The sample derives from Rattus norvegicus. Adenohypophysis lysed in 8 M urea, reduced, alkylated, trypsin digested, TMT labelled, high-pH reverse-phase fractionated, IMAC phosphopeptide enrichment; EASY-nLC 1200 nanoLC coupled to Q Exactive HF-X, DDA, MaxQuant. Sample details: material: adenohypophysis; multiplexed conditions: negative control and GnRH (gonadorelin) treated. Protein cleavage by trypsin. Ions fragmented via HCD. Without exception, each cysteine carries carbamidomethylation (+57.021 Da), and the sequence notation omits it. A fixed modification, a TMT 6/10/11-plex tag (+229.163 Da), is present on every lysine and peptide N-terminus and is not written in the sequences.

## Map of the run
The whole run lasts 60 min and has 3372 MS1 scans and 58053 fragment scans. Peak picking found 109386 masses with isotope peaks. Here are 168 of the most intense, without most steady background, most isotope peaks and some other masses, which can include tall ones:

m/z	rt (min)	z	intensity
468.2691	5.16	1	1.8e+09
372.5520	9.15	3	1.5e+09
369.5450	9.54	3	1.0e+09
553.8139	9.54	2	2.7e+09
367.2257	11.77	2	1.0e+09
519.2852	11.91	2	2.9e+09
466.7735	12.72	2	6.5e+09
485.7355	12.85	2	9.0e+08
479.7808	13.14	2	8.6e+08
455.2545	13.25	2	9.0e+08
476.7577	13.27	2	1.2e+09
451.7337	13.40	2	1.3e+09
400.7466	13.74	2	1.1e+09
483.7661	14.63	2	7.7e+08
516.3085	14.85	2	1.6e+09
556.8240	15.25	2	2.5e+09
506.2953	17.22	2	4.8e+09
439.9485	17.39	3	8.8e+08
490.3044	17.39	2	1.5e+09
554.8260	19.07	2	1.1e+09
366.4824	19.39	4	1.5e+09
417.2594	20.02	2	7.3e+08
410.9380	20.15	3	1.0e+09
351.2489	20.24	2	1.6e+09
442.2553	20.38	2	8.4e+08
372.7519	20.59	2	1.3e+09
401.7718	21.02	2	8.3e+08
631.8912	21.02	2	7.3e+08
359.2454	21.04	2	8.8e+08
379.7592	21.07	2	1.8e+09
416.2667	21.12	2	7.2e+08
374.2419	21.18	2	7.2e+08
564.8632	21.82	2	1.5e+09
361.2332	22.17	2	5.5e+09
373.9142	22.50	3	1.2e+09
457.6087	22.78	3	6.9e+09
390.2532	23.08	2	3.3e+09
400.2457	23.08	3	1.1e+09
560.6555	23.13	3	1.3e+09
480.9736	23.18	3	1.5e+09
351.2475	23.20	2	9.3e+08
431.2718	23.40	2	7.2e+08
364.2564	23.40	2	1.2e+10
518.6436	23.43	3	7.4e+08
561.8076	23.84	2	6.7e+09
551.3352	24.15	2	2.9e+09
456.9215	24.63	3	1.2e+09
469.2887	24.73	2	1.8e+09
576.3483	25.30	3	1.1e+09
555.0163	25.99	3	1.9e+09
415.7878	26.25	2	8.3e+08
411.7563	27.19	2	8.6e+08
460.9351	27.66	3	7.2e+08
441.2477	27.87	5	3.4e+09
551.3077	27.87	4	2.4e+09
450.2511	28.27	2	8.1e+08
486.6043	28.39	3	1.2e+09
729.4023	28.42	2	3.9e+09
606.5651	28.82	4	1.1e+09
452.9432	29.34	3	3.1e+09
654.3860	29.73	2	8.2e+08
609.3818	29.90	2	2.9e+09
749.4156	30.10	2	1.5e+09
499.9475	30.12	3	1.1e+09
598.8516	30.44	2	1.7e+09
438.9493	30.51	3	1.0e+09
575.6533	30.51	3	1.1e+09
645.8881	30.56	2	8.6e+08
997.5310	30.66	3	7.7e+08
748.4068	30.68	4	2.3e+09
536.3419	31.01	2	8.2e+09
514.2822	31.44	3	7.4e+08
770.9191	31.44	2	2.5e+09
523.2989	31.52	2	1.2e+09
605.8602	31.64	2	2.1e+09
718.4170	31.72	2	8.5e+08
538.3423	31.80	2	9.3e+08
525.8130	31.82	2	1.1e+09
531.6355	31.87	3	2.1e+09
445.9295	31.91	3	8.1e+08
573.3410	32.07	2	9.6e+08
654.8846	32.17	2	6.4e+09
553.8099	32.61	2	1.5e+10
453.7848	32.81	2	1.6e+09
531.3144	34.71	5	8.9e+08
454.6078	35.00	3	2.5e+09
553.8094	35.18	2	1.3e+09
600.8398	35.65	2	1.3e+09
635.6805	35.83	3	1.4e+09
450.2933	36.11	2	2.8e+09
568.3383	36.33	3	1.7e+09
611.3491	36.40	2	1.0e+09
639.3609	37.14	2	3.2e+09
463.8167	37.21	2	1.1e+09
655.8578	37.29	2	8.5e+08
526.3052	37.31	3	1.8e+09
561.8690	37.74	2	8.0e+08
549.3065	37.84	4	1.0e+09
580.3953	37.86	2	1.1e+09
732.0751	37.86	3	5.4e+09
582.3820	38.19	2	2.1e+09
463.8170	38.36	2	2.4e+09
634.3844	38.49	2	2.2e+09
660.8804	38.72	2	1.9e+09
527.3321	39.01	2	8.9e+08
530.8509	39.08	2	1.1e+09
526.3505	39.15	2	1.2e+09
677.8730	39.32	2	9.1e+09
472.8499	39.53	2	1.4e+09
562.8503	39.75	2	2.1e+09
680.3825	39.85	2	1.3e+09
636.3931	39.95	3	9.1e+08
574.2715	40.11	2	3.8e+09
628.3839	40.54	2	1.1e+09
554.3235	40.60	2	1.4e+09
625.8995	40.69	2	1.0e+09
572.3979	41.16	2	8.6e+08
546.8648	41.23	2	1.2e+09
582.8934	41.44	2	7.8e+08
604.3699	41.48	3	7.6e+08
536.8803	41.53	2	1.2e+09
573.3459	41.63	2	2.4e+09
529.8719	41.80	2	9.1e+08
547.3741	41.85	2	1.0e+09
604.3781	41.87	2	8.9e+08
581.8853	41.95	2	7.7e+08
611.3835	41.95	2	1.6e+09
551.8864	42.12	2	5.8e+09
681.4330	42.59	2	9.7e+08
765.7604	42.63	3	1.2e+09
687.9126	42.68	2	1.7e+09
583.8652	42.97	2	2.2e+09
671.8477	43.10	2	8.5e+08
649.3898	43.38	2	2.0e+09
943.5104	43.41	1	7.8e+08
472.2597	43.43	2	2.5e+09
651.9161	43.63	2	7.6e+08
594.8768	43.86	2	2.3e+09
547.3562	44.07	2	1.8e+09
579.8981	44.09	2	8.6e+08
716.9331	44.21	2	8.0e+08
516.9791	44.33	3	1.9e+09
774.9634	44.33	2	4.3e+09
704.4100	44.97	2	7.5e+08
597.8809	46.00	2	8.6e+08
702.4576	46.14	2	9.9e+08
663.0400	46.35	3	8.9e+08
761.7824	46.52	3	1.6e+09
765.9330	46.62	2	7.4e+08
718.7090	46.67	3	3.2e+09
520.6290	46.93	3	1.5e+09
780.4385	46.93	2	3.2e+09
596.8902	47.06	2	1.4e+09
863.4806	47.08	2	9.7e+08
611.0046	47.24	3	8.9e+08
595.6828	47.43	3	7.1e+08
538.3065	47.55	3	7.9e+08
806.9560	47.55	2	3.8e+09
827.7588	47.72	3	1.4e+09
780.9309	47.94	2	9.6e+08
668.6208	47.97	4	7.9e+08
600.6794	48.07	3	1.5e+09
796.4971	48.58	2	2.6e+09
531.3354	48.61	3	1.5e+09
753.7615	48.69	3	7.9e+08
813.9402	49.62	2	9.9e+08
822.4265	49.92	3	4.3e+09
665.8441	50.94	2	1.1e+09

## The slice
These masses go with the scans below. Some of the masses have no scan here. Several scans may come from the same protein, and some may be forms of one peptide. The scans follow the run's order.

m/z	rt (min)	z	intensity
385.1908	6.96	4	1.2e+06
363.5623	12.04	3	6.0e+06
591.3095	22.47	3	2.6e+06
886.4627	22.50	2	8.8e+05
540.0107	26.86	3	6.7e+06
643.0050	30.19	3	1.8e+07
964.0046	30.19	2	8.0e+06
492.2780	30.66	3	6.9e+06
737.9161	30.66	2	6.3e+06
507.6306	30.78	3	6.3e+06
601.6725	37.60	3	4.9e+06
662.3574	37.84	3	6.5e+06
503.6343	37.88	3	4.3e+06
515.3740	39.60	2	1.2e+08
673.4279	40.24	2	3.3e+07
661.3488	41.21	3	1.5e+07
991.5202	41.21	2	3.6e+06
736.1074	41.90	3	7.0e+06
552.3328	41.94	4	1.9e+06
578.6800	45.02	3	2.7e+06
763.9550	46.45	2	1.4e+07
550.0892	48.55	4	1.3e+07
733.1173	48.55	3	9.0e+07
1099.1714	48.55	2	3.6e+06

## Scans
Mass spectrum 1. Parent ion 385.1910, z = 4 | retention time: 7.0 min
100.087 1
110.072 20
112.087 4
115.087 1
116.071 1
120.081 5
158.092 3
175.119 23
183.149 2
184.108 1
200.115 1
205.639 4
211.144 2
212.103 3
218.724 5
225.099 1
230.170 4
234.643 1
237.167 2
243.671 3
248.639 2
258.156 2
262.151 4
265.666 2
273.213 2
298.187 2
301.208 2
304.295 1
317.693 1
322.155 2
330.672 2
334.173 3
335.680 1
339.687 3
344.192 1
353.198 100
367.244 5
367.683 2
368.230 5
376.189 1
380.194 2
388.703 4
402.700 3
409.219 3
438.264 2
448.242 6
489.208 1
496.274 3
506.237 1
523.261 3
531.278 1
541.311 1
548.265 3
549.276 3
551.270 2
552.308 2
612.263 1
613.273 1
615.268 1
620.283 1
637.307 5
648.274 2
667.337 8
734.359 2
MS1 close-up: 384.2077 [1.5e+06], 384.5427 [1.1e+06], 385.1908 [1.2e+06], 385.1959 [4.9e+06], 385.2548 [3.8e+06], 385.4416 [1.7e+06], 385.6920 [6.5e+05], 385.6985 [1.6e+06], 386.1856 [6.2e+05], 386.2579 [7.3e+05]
Candidates, best first:
* AHNDHPNNFSR	99%
Interpreted peaks:
  175.119 y1
  262.151 y2
  409.219 y3
  523.261 y4
  637.307 y5
  734.359 y6
  367.683 y6++
  301.208 b1
  438.264 b2
  552.308 b3
  667.337 b4
  334.173 b4++
  402.700 b5++
  158.092 y1-NH3
  506.237 y4-NH3
  620.283 y5-NH3
  273.213 a1
  110.072 immonium H
  112.087 immonium R-NH3
  120.081 immonium F
  230.170 whole tag

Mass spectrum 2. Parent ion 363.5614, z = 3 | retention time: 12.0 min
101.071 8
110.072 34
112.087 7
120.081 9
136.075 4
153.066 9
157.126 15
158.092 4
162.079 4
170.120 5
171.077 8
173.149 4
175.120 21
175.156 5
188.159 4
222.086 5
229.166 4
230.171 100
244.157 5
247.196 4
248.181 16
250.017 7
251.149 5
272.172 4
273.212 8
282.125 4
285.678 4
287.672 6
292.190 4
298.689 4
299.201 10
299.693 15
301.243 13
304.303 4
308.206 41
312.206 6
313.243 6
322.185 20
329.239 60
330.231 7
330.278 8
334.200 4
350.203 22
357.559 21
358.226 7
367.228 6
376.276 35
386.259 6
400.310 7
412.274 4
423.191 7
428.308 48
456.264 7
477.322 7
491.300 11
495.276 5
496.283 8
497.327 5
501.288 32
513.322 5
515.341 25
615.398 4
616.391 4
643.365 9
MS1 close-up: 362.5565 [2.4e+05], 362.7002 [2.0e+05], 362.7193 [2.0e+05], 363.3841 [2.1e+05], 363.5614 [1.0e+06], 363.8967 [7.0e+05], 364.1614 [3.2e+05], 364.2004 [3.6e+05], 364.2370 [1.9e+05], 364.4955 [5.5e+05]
Candidates, best first:
* VVSSVNVR	90%
Interpreted peaks:
  175.120 y1
  244.157 y4++
  287.672 y5++
  329.239 b1
  428.308 b2
  515.341 b3
  158.092 y1-NH3
  322.185 y6-H2O++
  497.327 b3-H2O
  301.243 a1
  400.310 a2
  357.559 parent-H2O+++
  112.087 immonium R-NH3
  230.171 whole tag

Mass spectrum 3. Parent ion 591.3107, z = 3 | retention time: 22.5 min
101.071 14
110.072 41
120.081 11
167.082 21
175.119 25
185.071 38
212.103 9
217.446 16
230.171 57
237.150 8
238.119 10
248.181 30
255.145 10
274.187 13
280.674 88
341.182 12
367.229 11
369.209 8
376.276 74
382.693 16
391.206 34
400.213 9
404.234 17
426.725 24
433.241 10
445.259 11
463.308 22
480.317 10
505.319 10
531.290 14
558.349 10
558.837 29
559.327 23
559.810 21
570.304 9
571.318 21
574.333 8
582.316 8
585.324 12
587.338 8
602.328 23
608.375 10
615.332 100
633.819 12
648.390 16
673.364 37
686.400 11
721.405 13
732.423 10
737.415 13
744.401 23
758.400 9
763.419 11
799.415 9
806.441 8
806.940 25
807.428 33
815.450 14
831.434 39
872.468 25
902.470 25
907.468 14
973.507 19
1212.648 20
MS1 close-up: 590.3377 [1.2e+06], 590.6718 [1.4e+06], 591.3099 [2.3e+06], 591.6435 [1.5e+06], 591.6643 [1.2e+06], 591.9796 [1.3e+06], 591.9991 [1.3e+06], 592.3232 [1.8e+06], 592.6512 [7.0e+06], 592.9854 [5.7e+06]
Candidates, best first:
* SSPNPSAASAAAQEVR	99%
Interpreted peaks:
  175.119 y1
  274.187 y2
  531.290 y4
  602.328 y5
  673.364 y6
  744.401 y7
  831.434 y8
  902.470 y9
  973.507 y10
  404.234 b2
  615.332 b4
  799.415 b6
  587.338 a4
  101.071 immonium Q
  230.171 whole tag

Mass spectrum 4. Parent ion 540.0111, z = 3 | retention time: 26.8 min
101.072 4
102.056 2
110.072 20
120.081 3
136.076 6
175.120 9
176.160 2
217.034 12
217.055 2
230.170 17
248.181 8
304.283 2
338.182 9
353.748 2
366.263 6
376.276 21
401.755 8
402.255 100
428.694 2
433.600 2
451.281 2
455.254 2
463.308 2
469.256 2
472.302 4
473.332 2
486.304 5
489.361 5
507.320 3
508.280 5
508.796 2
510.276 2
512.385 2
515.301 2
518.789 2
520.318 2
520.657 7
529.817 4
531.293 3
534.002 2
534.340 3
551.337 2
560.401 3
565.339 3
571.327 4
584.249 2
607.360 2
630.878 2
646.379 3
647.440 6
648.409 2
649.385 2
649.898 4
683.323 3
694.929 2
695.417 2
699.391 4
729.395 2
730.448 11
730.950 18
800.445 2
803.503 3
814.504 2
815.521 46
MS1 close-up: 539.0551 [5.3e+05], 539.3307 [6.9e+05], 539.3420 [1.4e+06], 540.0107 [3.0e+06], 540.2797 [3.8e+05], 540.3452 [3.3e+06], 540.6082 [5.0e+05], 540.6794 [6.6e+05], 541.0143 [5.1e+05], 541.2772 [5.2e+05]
Candidates, best first:
* TKDPASALK	99%
Interpreted peaks:
  376.276 y1
  489.361 y2
  560.401 y3
  647.440 y4
  815.521 y6
  803.503 b3
  402.255 b3++
  486.304 b5++
  529.817 b6++
  565.339 b7++
  534.002 parent-H2O+++
  534.340 parent-NH3+++
  230.170 whole tag

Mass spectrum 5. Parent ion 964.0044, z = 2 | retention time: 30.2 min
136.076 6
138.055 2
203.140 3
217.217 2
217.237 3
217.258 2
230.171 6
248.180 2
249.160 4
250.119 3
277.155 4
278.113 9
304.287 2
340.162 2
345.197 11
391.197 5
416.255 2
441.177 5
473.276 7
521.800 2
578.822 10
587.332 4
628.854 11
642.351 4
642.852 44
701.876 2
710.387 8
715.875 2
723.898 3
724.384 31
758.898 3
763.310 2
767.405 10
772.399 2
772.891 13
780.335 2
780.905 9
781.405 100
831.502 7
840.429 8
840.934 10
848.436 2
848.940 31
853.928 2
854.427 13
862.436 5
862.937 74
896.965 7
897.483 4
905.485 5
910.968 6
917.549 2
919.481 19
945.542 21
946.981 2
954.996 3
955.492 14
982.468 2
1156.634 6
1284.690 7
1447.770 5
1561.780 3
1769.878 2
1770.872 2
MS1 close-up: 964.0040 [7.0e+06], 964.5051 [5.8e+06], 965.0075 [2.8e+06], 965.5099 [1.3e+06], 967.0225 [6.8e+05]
Candidates, best first:
* DKENPNQYNYIA	99%
Interpreted peaks:
  203.140 y2
  982.468 y8
  345.197 b1
  831.502 b3
  945.542 b4
  1156.634 b6
  578.822 b6++
  1284.690 b7
  642.852 b7++
  1447.770 b8
  724.384 b8++
  1561.780 b9
  781.405 b9++
  862.937 b10++
  919.481 b11++
  715.875 b8-NH3++
  772.399 b9-H2O++
  772.891 b9-NH3++
  853.928 b10-H2O++
  854.427 b10-NH3++
  910.968 b11-NH3++
  917.549 a4
  954.996 parent-H2O++
  955.492 parent-NH3++
  249.160 int(YI-CO)
  250.119 int(YN-CO)
  277.155 int(YI)
  278.113 int(YN)
  340.162 int(PNQ)
  391.197 int(NYI)
  441.177 int(YNY)
  780.335 int(PNQYNY)
  136.076 immonium Y
  230.171 whole tag

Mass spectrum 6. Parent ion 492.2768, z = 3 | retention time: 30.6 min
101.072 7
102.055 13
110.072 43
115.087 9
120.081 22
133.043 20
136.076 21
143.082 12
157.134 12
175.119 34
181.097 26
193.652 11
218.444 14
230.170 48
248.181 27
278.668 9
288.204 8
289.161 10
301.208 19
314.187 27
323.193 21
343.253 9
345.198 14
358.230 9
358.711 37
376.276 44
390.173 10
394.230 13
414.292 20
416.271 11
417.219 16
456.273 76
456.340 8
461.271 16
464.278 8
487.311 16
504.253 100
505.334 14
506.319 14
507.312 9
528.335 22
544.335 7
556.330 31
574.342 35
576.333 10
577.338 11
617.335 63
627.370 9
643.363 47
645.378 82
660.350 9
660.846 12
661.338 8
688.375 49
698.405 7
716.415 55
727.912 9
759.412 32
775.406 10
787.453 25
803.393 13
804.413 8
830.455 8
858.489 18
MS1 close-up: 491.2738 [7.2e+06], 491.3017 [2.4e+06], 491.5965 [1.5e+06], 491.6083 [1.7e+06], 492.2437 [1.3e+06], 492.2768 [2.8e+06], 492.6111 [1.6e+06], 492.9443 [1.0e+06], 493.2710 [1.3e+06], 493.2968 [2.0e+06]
Candidates, best first:
* SVASAAAALSQNR	99%
Interpreted peaks:
  175.119 y1
  289.161 y2
  417.219 y3
  504.253 y4
  617.335 y5
  688.375 y6
  759.412 y7
  830.455 y8
  416.271 b2
  487.311 b3
  574.342 b4
  645.378 b5
  716.415 b6
  787.453 b7
  858.489 b8
  556.330 b4-H2O
  627.370 b5-H2O
  698.405 b6-H2O
  115.087 int(AA-CO)
  143.082 int(AA)
  101.072 immonium Q
  230.170 whole tag

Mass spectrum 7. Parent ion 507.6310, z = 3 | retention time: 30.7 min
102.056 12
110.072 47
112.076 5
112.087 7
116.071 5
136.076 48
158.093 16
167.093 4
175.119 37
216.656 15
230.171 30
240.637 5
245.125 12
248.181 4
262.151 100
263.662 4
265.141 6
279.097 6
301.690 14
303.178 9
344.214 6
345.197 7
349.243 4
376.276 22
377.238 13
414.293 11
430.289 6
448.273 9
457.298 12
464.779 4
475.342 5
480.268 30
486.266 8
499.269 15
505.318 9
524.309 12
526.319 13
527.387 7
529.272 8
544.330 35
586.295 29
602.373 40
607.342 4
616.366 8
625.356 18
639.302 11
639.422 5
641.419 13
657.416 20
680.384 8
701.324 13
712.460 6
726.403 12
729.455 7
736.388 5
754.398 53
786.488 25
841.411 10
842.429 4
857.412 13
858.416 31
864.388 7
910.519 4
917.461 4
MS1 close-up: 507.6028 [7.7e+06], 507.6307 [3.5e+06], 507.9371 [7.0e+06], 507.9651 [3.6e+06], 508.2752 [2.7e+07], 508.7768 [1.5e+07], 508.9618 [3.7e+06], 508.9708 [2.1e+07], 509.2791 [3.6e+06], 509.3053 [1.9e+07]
Candidates, best first:
* ALLNAESLPAHR	99%
Interpreted peaks:
  175.119 y1
  480.268 y4
  240.637 y4++
  680.384 y6
  414.293 b2
  641.419 b4
  712.460 b5
  158.093 y1-NH3
  910.519 b7-H2O
  102.056 immonium E
  110.072 immonium H
  112.087 immonium R-NH3
  230.171 whole tag
Likely also present: NLSIYDGPEQR, 3+, precursor 507.60. Ions: y2 303.178, b2 457.298, y4 529.272, b3 544.330, y5 586.295, b4 657.416, y6 701.324, y7 864.388

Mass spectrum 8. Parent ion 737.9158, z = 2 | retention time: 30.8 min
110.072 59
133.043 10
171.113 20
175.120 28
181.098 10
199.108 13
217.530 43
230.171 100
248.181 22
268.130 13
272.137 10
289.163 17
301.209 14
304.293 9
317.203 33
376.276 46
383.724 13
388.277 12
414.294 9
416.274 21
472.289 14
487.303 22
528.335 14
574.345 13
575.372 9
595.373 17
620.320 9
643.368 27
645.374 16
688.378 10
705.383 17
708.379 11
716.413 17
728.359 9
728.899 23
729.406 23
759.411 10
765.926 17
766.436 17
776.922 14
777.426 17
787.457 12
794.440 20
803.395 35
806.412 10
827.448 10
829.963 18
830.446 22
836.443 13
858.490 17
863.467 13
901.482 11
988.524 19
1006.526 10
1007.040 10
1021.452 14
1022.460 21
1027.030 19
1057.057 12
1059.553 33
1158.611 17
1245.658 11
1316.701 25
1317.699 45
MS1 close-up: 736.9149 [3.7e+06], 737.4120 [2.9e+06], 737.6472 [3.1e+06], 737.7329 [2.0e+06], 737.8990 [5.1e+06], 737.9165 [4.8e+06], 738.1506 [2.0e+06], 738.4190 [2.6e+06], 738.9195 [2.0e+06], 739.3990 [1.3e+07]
The same neutral mass as scan 6, in a different charge state and at about the same time. Recurring here: that scan's b6, b7, b8, y1, y2, y6, y7 and y8.
Candidates, best first:
* SVASAAAALSQNR	99%
Interpreted peaks:
  175.120 y1
  289.163 y2
  688.378 y6
  759.411 y7
  830.446 y8
  901.482 y9
  988.524 y10
  1059.553 y11
  1158.611 y12
  317.203 b1
  416.274 b2
  487.303 b3
  574.345 b4
  645.374 b5
  716.413 b6
  787.457 b7
  858.490 b8
  272.137 y2-NH3
  388.277 a2
  728.899 parent-H2O++
  729.406 parent-NH3++
  230.171 whole tag

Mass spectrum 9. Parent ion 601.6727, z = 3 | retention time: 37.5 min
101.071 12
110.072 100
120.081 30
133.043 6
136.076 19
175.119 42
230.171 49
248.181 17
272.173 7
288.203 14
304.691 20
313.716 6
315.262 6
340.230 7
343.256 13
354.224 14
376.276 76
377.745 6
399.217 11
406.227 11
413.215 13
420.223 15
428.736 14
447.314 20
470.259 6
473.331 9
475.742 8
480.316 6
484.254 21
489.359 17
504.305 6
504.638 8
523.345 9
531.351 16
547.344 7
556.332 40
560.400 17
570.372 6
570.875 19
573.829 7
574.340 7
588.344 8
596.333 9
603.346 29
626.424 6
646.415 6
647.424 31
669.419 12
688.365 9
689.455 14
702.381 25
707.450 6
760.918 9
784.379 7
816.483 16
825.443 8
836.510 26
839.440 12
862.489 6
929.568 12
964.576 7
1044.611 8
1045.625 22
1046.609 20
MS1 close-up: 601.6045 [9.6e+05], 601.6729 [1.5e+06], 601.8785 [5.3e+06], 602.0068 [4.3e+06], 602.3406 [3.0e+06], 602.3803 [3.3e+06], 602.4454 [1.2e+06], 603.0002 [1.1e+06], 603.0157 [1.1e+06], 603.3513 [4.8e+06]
Candidates, best first:
* LMNNHQFELAK	99%
Interpreted peaks:
  376.276 y1
  447.314 y2
  560.400 y3
  836.510 y5
  964.576 y6
  343.256 b1
  588.344 b3
  702.381 b4
  839.440 b5
  420.223 b5++
  484.254 b6++
  475.742 b6-NH3++
  315.262 a1
  101.071 immonium Q
  110.072 immonium H
  120.081 immonium F
  230.171 whole tag

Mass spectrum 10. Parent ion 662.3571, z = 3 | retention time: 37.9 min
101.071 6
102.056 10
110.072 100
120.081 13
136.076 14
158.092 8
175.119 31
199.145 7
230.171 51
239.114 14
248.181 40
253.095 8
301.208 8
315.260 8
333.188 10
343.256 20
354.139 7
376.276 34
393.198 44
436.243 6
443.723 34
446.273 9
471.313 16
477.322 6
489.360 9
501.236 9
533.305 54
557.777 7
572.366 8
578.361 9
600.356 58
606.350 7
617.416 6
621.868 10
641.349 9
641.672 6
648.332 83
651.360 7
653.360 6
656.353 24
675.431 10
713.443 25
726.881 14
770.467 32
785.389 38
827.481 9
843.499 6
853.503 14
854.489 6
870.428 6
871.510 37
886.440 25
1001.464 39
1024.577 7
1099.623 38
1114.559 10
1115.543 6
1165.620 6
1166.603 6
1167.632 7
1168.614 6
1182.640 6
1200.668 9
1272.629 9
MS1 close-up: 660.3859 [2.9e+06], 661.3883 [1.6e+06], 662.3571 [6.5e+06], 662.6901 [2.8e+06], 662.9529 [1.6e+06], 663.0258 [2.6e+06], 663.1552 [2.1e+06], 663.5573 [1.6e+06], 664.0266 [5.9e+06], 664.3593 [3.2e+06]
Candidates, best first:
* IQELGTLDTHDSLGTR	99%
Interpreted peaks:
  175.119 y1
  333.188 y3
  446.273 y4
  533.305 y5
  648.332 y6
  785.389 y7
  393.198 y7++
  886.440 y8
  443.723 y8++
  1001.464 y9
  501.236 y9++
  1114.559 y10
  557.777 y10++
  1272.629 y12
  343.256 b1
  471.313 b2
  600.356 b3
  713.443 b4
  770.467 b5
  871.510 b6
  1099.623 b8
  1200.668 b9
  726.881 b11++
  158.092 y1-NH3
  853.503 b6-H2O
  854.489 b6-NH3
  315.260 a1
  572.366 a3
  656.353 parent-H2O+++
  239.114 int(TH)
  253.095 int(HD)
  354.139 int(DTH)
  101.071 immonium Q
  102.056 immonium E
  110.072 immonium H
  230.171 whole tag

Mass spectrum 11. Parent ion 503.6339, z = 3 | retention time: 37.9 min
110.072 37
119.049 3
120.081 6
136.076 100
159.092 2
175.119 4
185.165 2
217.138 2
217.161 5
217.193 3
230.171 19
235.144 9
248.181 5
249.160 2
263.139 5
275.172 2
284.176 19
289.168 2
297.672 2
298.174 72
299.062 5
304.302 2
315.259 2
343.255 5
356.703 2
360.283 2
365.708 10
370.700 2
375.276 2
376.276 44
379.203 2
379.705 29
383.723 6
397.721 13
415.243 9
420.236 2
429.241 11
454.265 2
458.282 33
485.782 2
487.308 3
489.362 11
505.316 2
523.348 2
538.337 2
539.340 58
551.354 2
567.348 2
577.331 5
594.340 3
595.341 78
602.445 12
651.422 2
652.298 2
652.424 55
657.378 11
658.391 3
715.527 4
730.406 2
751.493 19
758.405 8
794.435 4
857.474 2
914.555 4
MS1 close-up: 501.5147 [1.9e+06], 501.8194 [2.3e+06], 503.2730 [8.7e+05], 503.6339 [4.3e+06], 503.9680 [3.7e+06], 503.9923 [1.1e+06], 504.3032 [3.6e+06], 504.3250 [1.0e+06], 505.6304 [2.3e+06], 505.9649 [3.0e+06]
Candidates, best first:
* LN(deam)HYVLYK	99%
Interpreted peaks:
  376.276 y1
  539.340 y2
  652.424 y3
  751.493 y4
  914.555 y5
  343.255 b1
  458.282 b2
  595.341 b3
  298.174 b3++
  758.405 b4
  379.705 b4++
  857.474 b5
  429.241 b5++
  485.782 b6++
  577.331 b3-H2O
  289.168 b3-H2O++
  370.700 b4-H2O++
  420.236 b5-H2O++
  315.259 a1
  567.348 a3
  730.406 a4
  235.144 int(YV-CO)
  263.139 int(YV)
  110.072 immonium H
  136.076 immonium Y
  230.171 whole tag

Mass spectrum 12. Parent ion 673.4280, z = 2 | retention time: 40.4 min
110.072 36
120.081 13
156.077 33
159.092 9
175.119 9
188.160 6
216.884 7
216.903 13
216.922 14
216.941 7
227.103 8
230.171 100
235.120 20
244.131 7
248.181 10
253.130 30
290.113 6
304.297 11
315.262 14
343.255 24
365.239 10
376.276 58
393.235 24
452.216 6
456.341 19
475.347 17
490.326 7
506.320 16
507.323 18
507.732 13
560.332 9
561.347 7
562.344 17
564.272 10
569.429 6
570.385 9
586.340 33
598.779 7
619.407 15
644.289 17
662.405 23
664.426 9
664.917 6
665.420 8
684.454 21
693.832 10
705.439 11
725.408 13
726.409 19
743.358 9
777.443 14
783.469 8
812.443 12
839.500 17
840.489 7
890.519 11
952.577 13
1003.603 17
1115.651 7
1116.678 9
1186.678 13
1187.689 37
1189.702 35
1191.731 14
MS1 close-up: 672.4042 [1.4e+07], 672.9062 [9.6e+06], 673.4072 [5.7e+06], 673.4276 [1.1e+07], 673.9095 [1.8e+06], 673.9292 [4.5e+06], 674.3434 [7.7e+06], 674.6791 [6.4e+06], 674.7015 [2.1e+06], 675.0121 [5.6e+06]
Candidates, best first:
* ILLDTANK	99%
Interpreted peaks:
  376.276 y1
  490.326 y2
  561.347 y3
  662.405 y4
  777.443 y5
  890.519 y6
  1003.603 y7
  343.255 b1
  456.341 b2
  569.429 b3
  684.454 b4
  952.577 b7-H2O
  315.262 a1
  664.426 parent-H2O++
  664.917 parent-NH3++
  230.171 whole tag
  665.420 parent-NH3++ iso1

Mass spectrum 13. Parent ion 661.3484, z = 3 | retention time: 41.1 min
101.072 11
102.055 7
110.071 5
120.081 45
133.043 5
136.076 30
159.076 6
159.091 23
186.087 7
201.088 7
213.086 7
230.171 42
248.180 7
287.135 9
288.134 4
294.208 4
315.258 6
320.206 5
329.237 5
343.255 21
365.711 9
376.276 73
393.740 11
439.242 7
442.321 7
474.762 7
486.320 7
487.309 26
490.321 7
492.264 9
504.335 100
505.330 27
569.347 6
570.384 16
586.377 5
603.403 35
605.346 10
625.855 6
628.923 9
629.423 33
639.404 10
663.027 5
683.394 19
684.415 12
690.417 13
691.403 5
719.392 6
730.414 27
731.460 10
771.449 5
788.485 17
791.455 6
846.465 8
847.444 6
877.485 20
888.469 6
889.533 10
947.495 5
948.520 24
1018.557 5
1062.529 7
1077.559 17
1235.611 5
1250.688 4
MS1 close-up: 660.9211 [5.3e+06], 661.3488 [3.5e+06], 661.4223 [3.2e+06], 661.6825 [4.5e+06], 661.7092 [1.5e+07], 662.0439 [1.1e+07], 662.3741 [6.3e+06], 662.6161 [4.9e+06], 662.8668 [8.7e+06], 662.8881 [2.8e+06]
Candidates, best first:
* LPENYTDETWQK	99%
Interpreted peaks:
  376.276 y1
  504.335 y2
  690.417 y3
  791.455 y4
  343.255 b1
  569.347 b3
  683.394 b4
  846.465 b5
  947.495 b6
  1062.529 b7
  487.309 y2-NH3
  315.258 a1
  101.072 immonium Q
  102.055 immonium E
  136.076 immonium Y
  159.091 immonium W
  230.171 whole tag

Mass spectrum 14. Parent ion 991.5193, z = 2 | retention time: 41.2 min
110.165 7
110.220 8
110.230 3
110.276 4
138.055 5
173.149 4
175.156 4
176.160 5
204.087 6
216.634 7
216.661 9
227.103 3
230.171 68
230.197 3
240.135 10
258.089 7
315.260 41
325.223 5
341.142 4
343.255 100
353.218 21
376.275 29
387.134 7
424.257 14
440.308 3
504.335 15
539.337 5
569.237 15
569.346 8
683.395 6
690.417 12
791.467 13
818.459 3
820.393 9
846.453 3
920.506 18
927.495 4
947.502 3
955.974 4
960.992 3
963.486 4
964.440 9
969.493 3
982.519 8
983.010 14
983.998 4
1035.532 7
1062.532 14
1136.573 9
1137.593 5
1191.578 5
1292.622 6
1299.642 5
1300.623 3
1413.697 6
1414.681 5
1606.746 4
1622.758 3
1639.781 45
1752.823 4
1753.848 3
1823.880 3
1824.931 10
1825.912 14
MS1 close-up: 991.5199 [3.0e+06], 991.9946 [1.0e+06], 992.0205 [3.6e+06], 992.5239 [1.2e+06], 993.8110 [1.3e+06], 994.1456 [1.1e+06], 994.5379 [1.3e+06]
Same neutral mass as scan 13, in a different charge state and at about the same time. The peaks in common include that scan's b4, b5, b6, b7, y1, y2, y3 and y4.
Candidates, best first:
* LPENYTDETWQK	99%
Interpreted peaks:
  376.275 y1
  504.335 y2
  690.417 y3
  791.467 y4
  920.506 y5
  1035.532 y6
  1136.573 y7
  1299.642 y8
  1413.697 y9
  1639.781 y11
  820.393 y11++
  343.255 b1
  440.308 b2
  569.346 b3
  683.395 b4
  846.453 b5
  947.502 b6
  1062.532 b7
  1191.578 b8
  1292.622 b9
  1606.746 b11
  1622.758 y11-NH3
  315.260 a1
  818.459 a5
  982.519 parent-H2O++
  983.010 parent-NH3++
  227.103 int(PE)
  230.171 whole tag

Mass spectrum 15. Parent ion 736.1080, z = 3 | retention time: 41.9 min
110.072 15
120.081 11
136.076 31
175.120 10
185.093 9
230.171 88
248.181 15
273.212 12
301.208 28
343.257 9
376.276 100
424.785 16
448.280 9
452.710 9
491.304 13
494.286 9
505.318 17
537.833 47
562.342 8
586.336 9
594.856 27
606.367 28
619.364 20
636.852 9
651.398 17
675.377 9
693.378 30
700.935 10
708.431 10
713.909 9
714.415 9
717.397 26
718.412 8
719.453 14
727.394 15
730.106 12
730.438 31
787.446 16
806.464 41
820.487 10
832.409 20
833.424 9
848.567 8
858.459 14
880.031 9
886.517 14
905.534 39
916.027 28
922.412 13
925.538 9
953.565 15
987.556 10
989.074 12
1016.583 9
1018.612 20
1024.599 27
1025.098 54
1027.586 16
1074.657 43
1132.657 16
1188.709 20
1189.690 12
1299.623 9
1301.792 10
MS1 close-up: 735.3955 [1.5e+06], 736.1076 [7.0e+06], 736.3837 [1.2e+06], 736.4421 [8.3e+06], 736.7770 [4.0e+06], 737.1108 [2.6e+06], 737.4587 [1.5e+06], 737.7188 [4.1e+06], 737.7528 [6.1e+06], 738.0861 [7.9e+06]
Candidates, best first:
* AFGSTIVINPEKDK	99%
Interpreted peaks:
  376.276 y1
  491.304 y2
  848.567 y3
  424.785 y3++
  1074.657 y5
  537.833 y5++
  1188.709 y6
  594.856 y6++
  1301.792 y7
  651.398 y7++
  700.935 y8++
  880.031 y12++
  953.565 y13++
  301.208 b1
  448.280 b2
  693.378 b5
  806.464 b6
  905.534 b7
  1018.612 b8
  1132.657 b9
  916.027 b13++
  586.336 y6-NH3++
  675.377 b5-H2O
  273.212 a1
  730.106 parent-H2O+++
  730.438 parent-NH3+++
  120.081 immonium F
  230.171 whole tag

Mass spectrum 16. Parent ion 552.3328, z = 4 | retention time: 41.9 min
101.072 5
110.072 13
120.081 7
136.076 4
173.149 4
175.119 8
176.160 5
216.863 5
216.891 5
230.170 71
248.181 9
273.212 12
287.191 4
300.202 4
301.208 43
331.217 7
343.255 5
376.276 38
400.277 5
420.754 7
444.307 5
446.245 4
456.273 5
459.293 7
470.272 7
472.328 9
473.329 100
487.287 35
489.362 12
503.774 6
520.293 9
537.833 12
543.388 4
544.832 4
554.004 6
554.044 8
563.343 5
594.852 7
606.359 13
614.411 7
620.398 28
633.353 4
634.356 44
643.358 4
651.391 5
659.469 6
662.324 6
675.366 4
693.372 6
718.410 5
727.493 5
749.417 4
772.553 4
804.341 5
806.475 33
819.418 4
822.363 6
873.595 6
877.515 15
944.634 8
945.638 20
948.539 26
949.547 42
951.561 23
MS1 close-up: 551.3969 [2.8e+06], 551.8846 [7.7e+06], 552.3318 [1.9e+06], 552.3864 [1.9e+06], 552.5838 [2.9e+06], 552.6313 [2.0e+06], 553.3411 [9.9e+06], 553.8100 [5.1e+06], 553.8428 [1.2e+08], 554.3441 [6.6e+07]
Same neutral mass as scan 15, in a different charge state and at about the same time. Recurring here: that scan's b1, b5, b6, y1, y5++, y6++ and y7++.
Candidates, best first:
* AFGSTIVINPEKDK	99%
Interpreted peaks:
  376.276 y1
  537.833 y5++
  594.852 y6++
  651.391 y7++
  301.208 b1
  693.372 b5
  806.475 b6
  487.287 b3-H2O
  675.366 b5-H2O
  273.212 a1
  120.081 immonium F
  230.170 whole tag

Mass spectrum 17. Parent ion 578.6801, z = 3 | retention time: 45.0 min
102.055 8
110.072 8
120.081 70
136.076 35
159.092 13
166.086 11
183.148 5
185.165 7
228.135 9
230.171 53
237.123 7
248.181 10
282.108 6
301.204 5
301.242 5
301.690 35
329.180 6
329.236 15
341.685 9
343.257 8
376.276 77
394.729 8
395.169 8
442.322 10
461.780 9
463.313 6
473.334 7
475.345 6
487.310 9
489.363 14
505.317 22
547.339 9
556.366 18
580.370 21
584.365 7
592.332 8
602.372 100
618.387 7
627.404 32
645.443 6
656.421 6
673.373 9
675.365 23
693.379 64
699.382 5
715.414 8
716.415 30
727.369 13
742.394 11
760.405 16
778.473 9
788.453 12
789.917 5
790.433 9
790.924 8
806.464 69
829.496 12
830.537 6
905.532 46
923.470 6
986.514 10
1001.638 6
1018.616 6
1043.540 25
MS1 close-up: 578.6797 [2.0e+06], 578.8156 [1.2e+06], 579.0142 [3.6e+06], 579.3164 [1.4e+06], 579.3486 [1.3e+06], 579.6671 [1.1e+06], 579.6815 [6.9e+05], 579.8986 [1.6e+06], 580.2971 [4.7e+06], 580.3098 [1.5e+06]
Against scan 16, the neutral mass is about 472.28 Da lighter. The peaks in common include scan 16's b5, b6 and y1. Moved by the same mass, divided by the ion's charge: that scan's y5++ to 301.690 (y3++ here).
Candidates, best first:
* AFGSTIVINPEK	99%
Interpreted peaks:
  376.276 y1
  505.317 y2
  602.372 y3
  301.690 y3++
  716.415 y4
  829.496 y5
  592.332 b4
  693.379 b5
  806.464 b6
  905.532 b7
  1018.616 b8
  487.310 y2-H2O
  584.365 y3-H2O
  699.382 y4-NH3
  675.365 b5-H2O
  788.453 b6-H2O
  228.135 int(IN)
  102.055 immonium E
  120.081 immonium F
  230.171 whole tag

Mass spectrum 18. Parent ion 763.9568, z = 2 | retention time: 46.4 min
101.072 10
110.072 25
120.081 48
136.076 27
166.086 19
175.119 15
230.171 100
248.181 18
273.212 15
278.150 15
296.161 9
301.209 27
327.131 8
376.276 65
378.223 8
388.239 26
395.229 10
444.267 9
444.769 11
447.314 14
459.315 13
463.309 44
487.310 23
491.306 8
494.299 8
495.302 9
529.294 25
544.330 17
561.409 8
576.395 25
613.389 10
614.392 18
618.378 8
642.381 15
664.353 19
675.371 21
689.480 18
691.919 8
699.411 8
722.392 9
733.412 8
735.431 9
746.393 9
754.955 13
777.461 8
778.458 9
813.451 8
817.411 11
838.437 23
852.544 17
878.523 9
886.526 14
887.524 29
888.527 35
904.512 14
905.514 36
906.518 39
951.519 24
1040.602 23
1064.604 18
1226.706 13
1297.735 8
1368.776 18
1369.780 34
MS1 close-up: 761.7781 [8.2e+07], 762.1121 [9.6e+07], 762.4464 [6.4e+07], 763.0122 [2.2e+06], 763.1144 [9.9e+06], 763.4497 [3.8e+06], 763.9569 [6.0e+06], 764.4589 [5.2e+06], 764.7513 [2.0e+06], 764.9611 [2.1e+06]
Candidates, best first:
* ASVGMYLISK	99%
Interpreted peaks:
  376.276 y1
  463.309 y2
  576.395 y3
  689.480 y4
  852.544 y5
  1040.602 y7
  1226.706 y9
  301.209 b1
  388.239 b2
  487.310 b3
  544.330 b4
  675.371 b5
  838.437 b6
  951.519 b7
  1064.604 b8
  273.212 a1
  459.315 a3
  754.955 parent-H2O++
  136.076 immonium Y
  230.171 whole tag

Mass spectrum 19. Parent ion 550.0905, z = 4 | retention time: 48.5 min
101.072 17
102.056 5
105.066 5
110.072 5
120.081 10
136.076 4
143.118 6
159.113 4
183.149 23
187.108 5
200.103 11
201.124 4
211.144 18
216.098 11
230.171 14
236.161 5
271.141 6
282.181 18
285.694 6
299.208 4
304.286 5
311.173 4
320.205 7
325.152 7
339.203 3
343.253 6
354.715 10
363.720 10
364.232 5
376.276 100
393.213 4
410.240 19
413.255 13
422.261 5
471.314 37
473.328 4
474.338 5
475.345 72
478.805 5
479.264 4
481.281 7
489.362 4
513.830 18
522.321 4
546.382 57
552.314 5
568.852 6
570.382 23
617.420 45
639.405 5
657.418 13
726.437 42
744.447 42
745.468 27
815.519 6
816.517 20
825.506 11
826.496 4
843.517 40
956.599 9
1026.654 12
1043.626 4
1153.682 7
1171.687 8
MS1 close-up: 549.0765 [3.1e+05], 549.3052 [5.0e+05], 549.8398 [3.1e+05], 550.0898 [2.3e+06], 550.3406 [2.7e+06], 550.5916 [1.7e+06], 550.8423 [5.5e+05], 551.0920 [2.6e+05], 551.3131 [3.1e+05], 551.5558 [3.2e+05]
Candidates, best first:
* LQVSSVLSQPLAQAAVK	99%
Interpreted peaks:
  376.276 y1
  475.345 y2
  546.382 y3
  617.420 y4
  816.517 y6
  1026.654 y8
  513.830 y8++
  343.253 b1
  471.314 b2
  570.382 b3
  657.418 b4
  744.447 b5
  843.517 b6
  956.599 b7
  1043.626 b8
  1171.687 b9
  639.405 b4-H2O
  726.437 b5-H2O
  825.506 b6-H2O
  826.496 b6-NH3
  1153.682 b9-H2O
  815.519 a6
  159.113 int(VS-CO)
  183.149 int(PL-CO)
  187.108 int(VS)
  200.103 int(AQ)
  201.124 int(LS)
  211.144 int(PL)
  216.098 int(SQ)
  271.141 int(AQA)
  282.181 int(PLA)
  339.203 int(QPL)
  410.240 int(QPLA)
  481.281 int(PLAQA)
  552.314 int(PLAQAA)
  101.072 immonium Q
  230.171 whole tag

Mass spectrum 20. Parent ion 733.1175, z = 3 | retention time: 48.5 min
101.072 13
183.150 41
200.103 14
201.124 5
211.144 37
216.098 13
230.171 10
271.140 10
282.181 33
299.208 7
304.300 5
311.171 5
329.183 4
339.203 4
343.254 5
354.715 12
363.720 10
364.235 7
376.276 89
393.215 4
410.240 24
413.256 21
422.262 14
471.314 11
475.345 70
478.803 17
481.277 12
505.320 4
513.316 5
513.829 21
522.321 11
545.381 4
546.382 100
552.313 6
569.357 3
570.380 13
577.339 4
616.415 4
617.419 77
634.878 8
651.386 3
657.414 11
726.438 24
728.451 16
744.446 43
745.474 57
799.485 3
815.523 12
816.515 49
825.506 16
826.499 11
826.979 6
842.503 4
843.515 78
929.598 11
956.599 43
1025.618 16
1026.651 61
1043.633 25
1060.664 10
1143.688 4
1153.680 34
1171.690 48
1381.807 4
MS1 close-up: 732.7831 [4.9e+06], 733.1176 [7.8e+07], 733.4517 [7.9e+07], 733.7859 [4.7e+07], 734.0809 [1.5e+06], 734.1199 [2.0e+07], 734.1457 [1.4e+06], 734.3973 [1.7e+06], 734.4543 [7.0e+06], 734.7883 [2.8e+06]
Same neutral mass as scan 19, in a different charge state and at about the same time. The peaks in common include that scan's b9, y1, y2, y3, y4, y6, y8 and y8++.
Candidates, best first:
* LQVSSVLSQPLAQAAVK	99%
Interpreted peaks:
  376.276 y1
  475.345 y2
  546.382 y3
  617.419 y4
  745.474 y5
  816.515 y6
  929.598 y7
  1026.651 y8
  513.829 y8++
  343.254 b1
  471.314 b2
  570.380 b3
  657.414 b4
  744.446 b5
  843.515 b6
  956.599 b7
  1043.633 b8
  1171.690 b9
  728.451 y5-NH3
  799.485 y6-NH3
  505.320 y8-NH3++
  726.438 b5-H2O
  825.506 b6-H2O
  1025.618 b8-H2O
  1153.680 b9-H2O
  815.523 a6
  1143.688 a9
  183.150 int(PL-CO)
  200.103 int(AQ)
  201.124 int(LS)
  211.144 int(PL)
  216.098 int(SQ)
  271.140 int(AQA)
  282.181 int(PLA)
  311.171 int(LSQ-H2O)
  329.183 int(LSQ)
  339.203 int(QPL)
  410.240 int(QPLA)
  481.277 int(PLAQA)
  552.313 int(PLAQAA)
  101.072 immonium Q
  230.171 whole tag

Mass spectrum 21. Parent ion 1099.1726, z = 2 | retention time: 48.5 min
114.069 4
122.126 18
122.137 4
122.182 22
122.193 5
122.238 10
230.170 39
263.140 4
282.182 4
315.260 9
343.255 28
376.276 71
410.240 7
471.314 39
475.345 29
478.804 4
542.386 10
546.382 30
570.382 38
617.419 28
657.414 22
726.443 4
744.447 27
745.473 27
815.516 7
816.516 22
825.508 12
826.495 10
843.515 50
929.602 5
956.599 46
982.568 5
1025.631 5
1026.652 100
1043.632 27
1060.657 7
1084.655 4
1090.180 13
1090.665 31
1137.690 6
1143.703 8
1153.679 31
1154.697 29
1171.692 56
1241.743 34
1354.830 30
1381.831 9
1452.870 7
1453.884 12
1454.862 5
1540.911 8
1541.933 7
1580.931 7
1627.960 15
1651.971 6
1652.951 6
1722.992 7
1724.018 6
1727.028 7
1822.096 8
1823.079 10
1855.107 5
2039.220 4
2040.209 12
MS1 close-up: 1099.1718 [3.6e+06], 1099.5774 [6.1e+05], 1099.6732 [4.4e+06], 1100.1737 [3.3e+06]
The same neutral mass as scan 20, in a different charge state and at about the same time. Shared peaks include scan 20's y1, y2, y3, y4, y5, y6, y7 and y8.
Candidates, best first:
* LQVSSVLSQPLAQAAVK	99%
Interpreted peaks:
  376.276 y1
  475.345 y2
  546.382 y3
  617.419 y4
  745.473 y5
  816.516 y6
  929.602 y7
  1026.652 y8
  1241.743 y10
  1354.830 y11
  1453.884 y12
  1627.960 y14
  1727.028 y15
  343.255 b1
  471.314 b2
  570.382 b3
  657.414 b4
  744.447 b5
  843.515 b6
  956.599 b7
  1043.632 b8
  1171.692 b9
  1381.831 b11
  1452.870 b12
  1580.931 b13
  1651.971 b14
  1722.992 b15
  1137.690 y9-NH3
  825.508 b6-H2O
  826.495 b6-NH3
  1153.679 b9-H2O
  315.260 a1
  542.386 a3
  815.516 a6
  1090.665 parent-NH3++
  282.182 int(PLA)
  410.240 int(QPLA)
  230.170 whole tag

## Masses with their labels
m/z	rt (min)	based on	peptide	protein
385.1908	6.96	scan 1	AHNDHPNNFSR	Zswim8
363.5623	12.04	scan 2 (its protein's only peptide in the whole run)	VVSSVNVR	Itprid2 (rests on one peptide)
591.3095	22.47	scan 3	SSPNPSAASAAAQEVR	Cul4b
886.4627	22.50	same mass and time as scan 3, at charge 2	SSPNPSAASAAAQEVR	Cul4b
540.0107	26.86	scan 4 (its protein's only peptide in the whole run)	TKDPASALK	Pus7 (rests on one peptide)
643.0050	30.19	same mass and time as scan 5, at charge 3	DKENPNQYNYIA	Cul4b
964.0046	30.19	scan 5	DKENPNQYNYIA	Cul4b
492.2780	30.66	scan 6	SVASAAAALSQNR	Rpn2
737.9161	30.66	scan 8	SVASAAAALSQNR	Rpn2
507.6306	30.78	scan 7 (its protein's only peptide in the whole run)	ALLNAESLPAHR	Exd2 (rests on one peptide)
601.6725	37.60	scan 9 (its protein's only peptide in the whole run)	LMNNHQFELAK	Alg13 (rests on one peptide)
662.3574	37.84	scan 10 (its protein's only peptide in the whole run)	IQELGTLDTHDSLGTR	Pih1d1 (rests on one peptide)
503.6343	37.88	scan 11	LN(deam)HYVLYK	Psmd3
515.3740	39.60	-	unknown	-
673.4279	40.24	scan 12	ILLDTANK	Asns
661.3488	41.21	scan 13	LPENYTDETWQK	Cul4b
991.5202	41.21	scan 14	LPENYTDETWQK	Cul4b
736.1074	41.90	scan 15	AFGSTIVINPEKDK	Cul4b
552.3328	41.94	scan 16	AFGSTIVINPEKDK	Cul4b
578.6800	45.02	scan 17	AFGSTIVINPEK	Cul4b
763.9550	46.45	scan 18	ASVGMYLISK	Asns
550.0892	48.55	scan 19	LQVSSVLSQPLAQAAVK	Rpn2
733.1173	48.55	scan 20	LQVSSVLSQPLAQAAVK	Rpn2
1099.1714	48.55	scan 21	LQVSSVLSQPLAQAAVK	Rpn2

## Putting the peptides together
- Scans 3, 5, 13, 14, 15, 16 and 17: 5 peptides of Cullin-4B (Cul4b, A6JMK5). These scans cover residues 81-96, 266-277, 558-571 and 960-971 of its 971 residues.
- Scans 6, 8, 19, 20 and 21: 2 peptides of Dolichyl-diphosphooligosaccharide--protein glycosyltransferase subunit 2 (Rpn2, P25235). These scans cover residues 254-266 and 290-306 of its 631 residues.
- Scans 12 and 18: 2 peptides of Asparagine synthetase [glutamine-hydrolyzing] (Asns, P49088). These scans cover residues 124-131 and 341-350 of its 561 residues.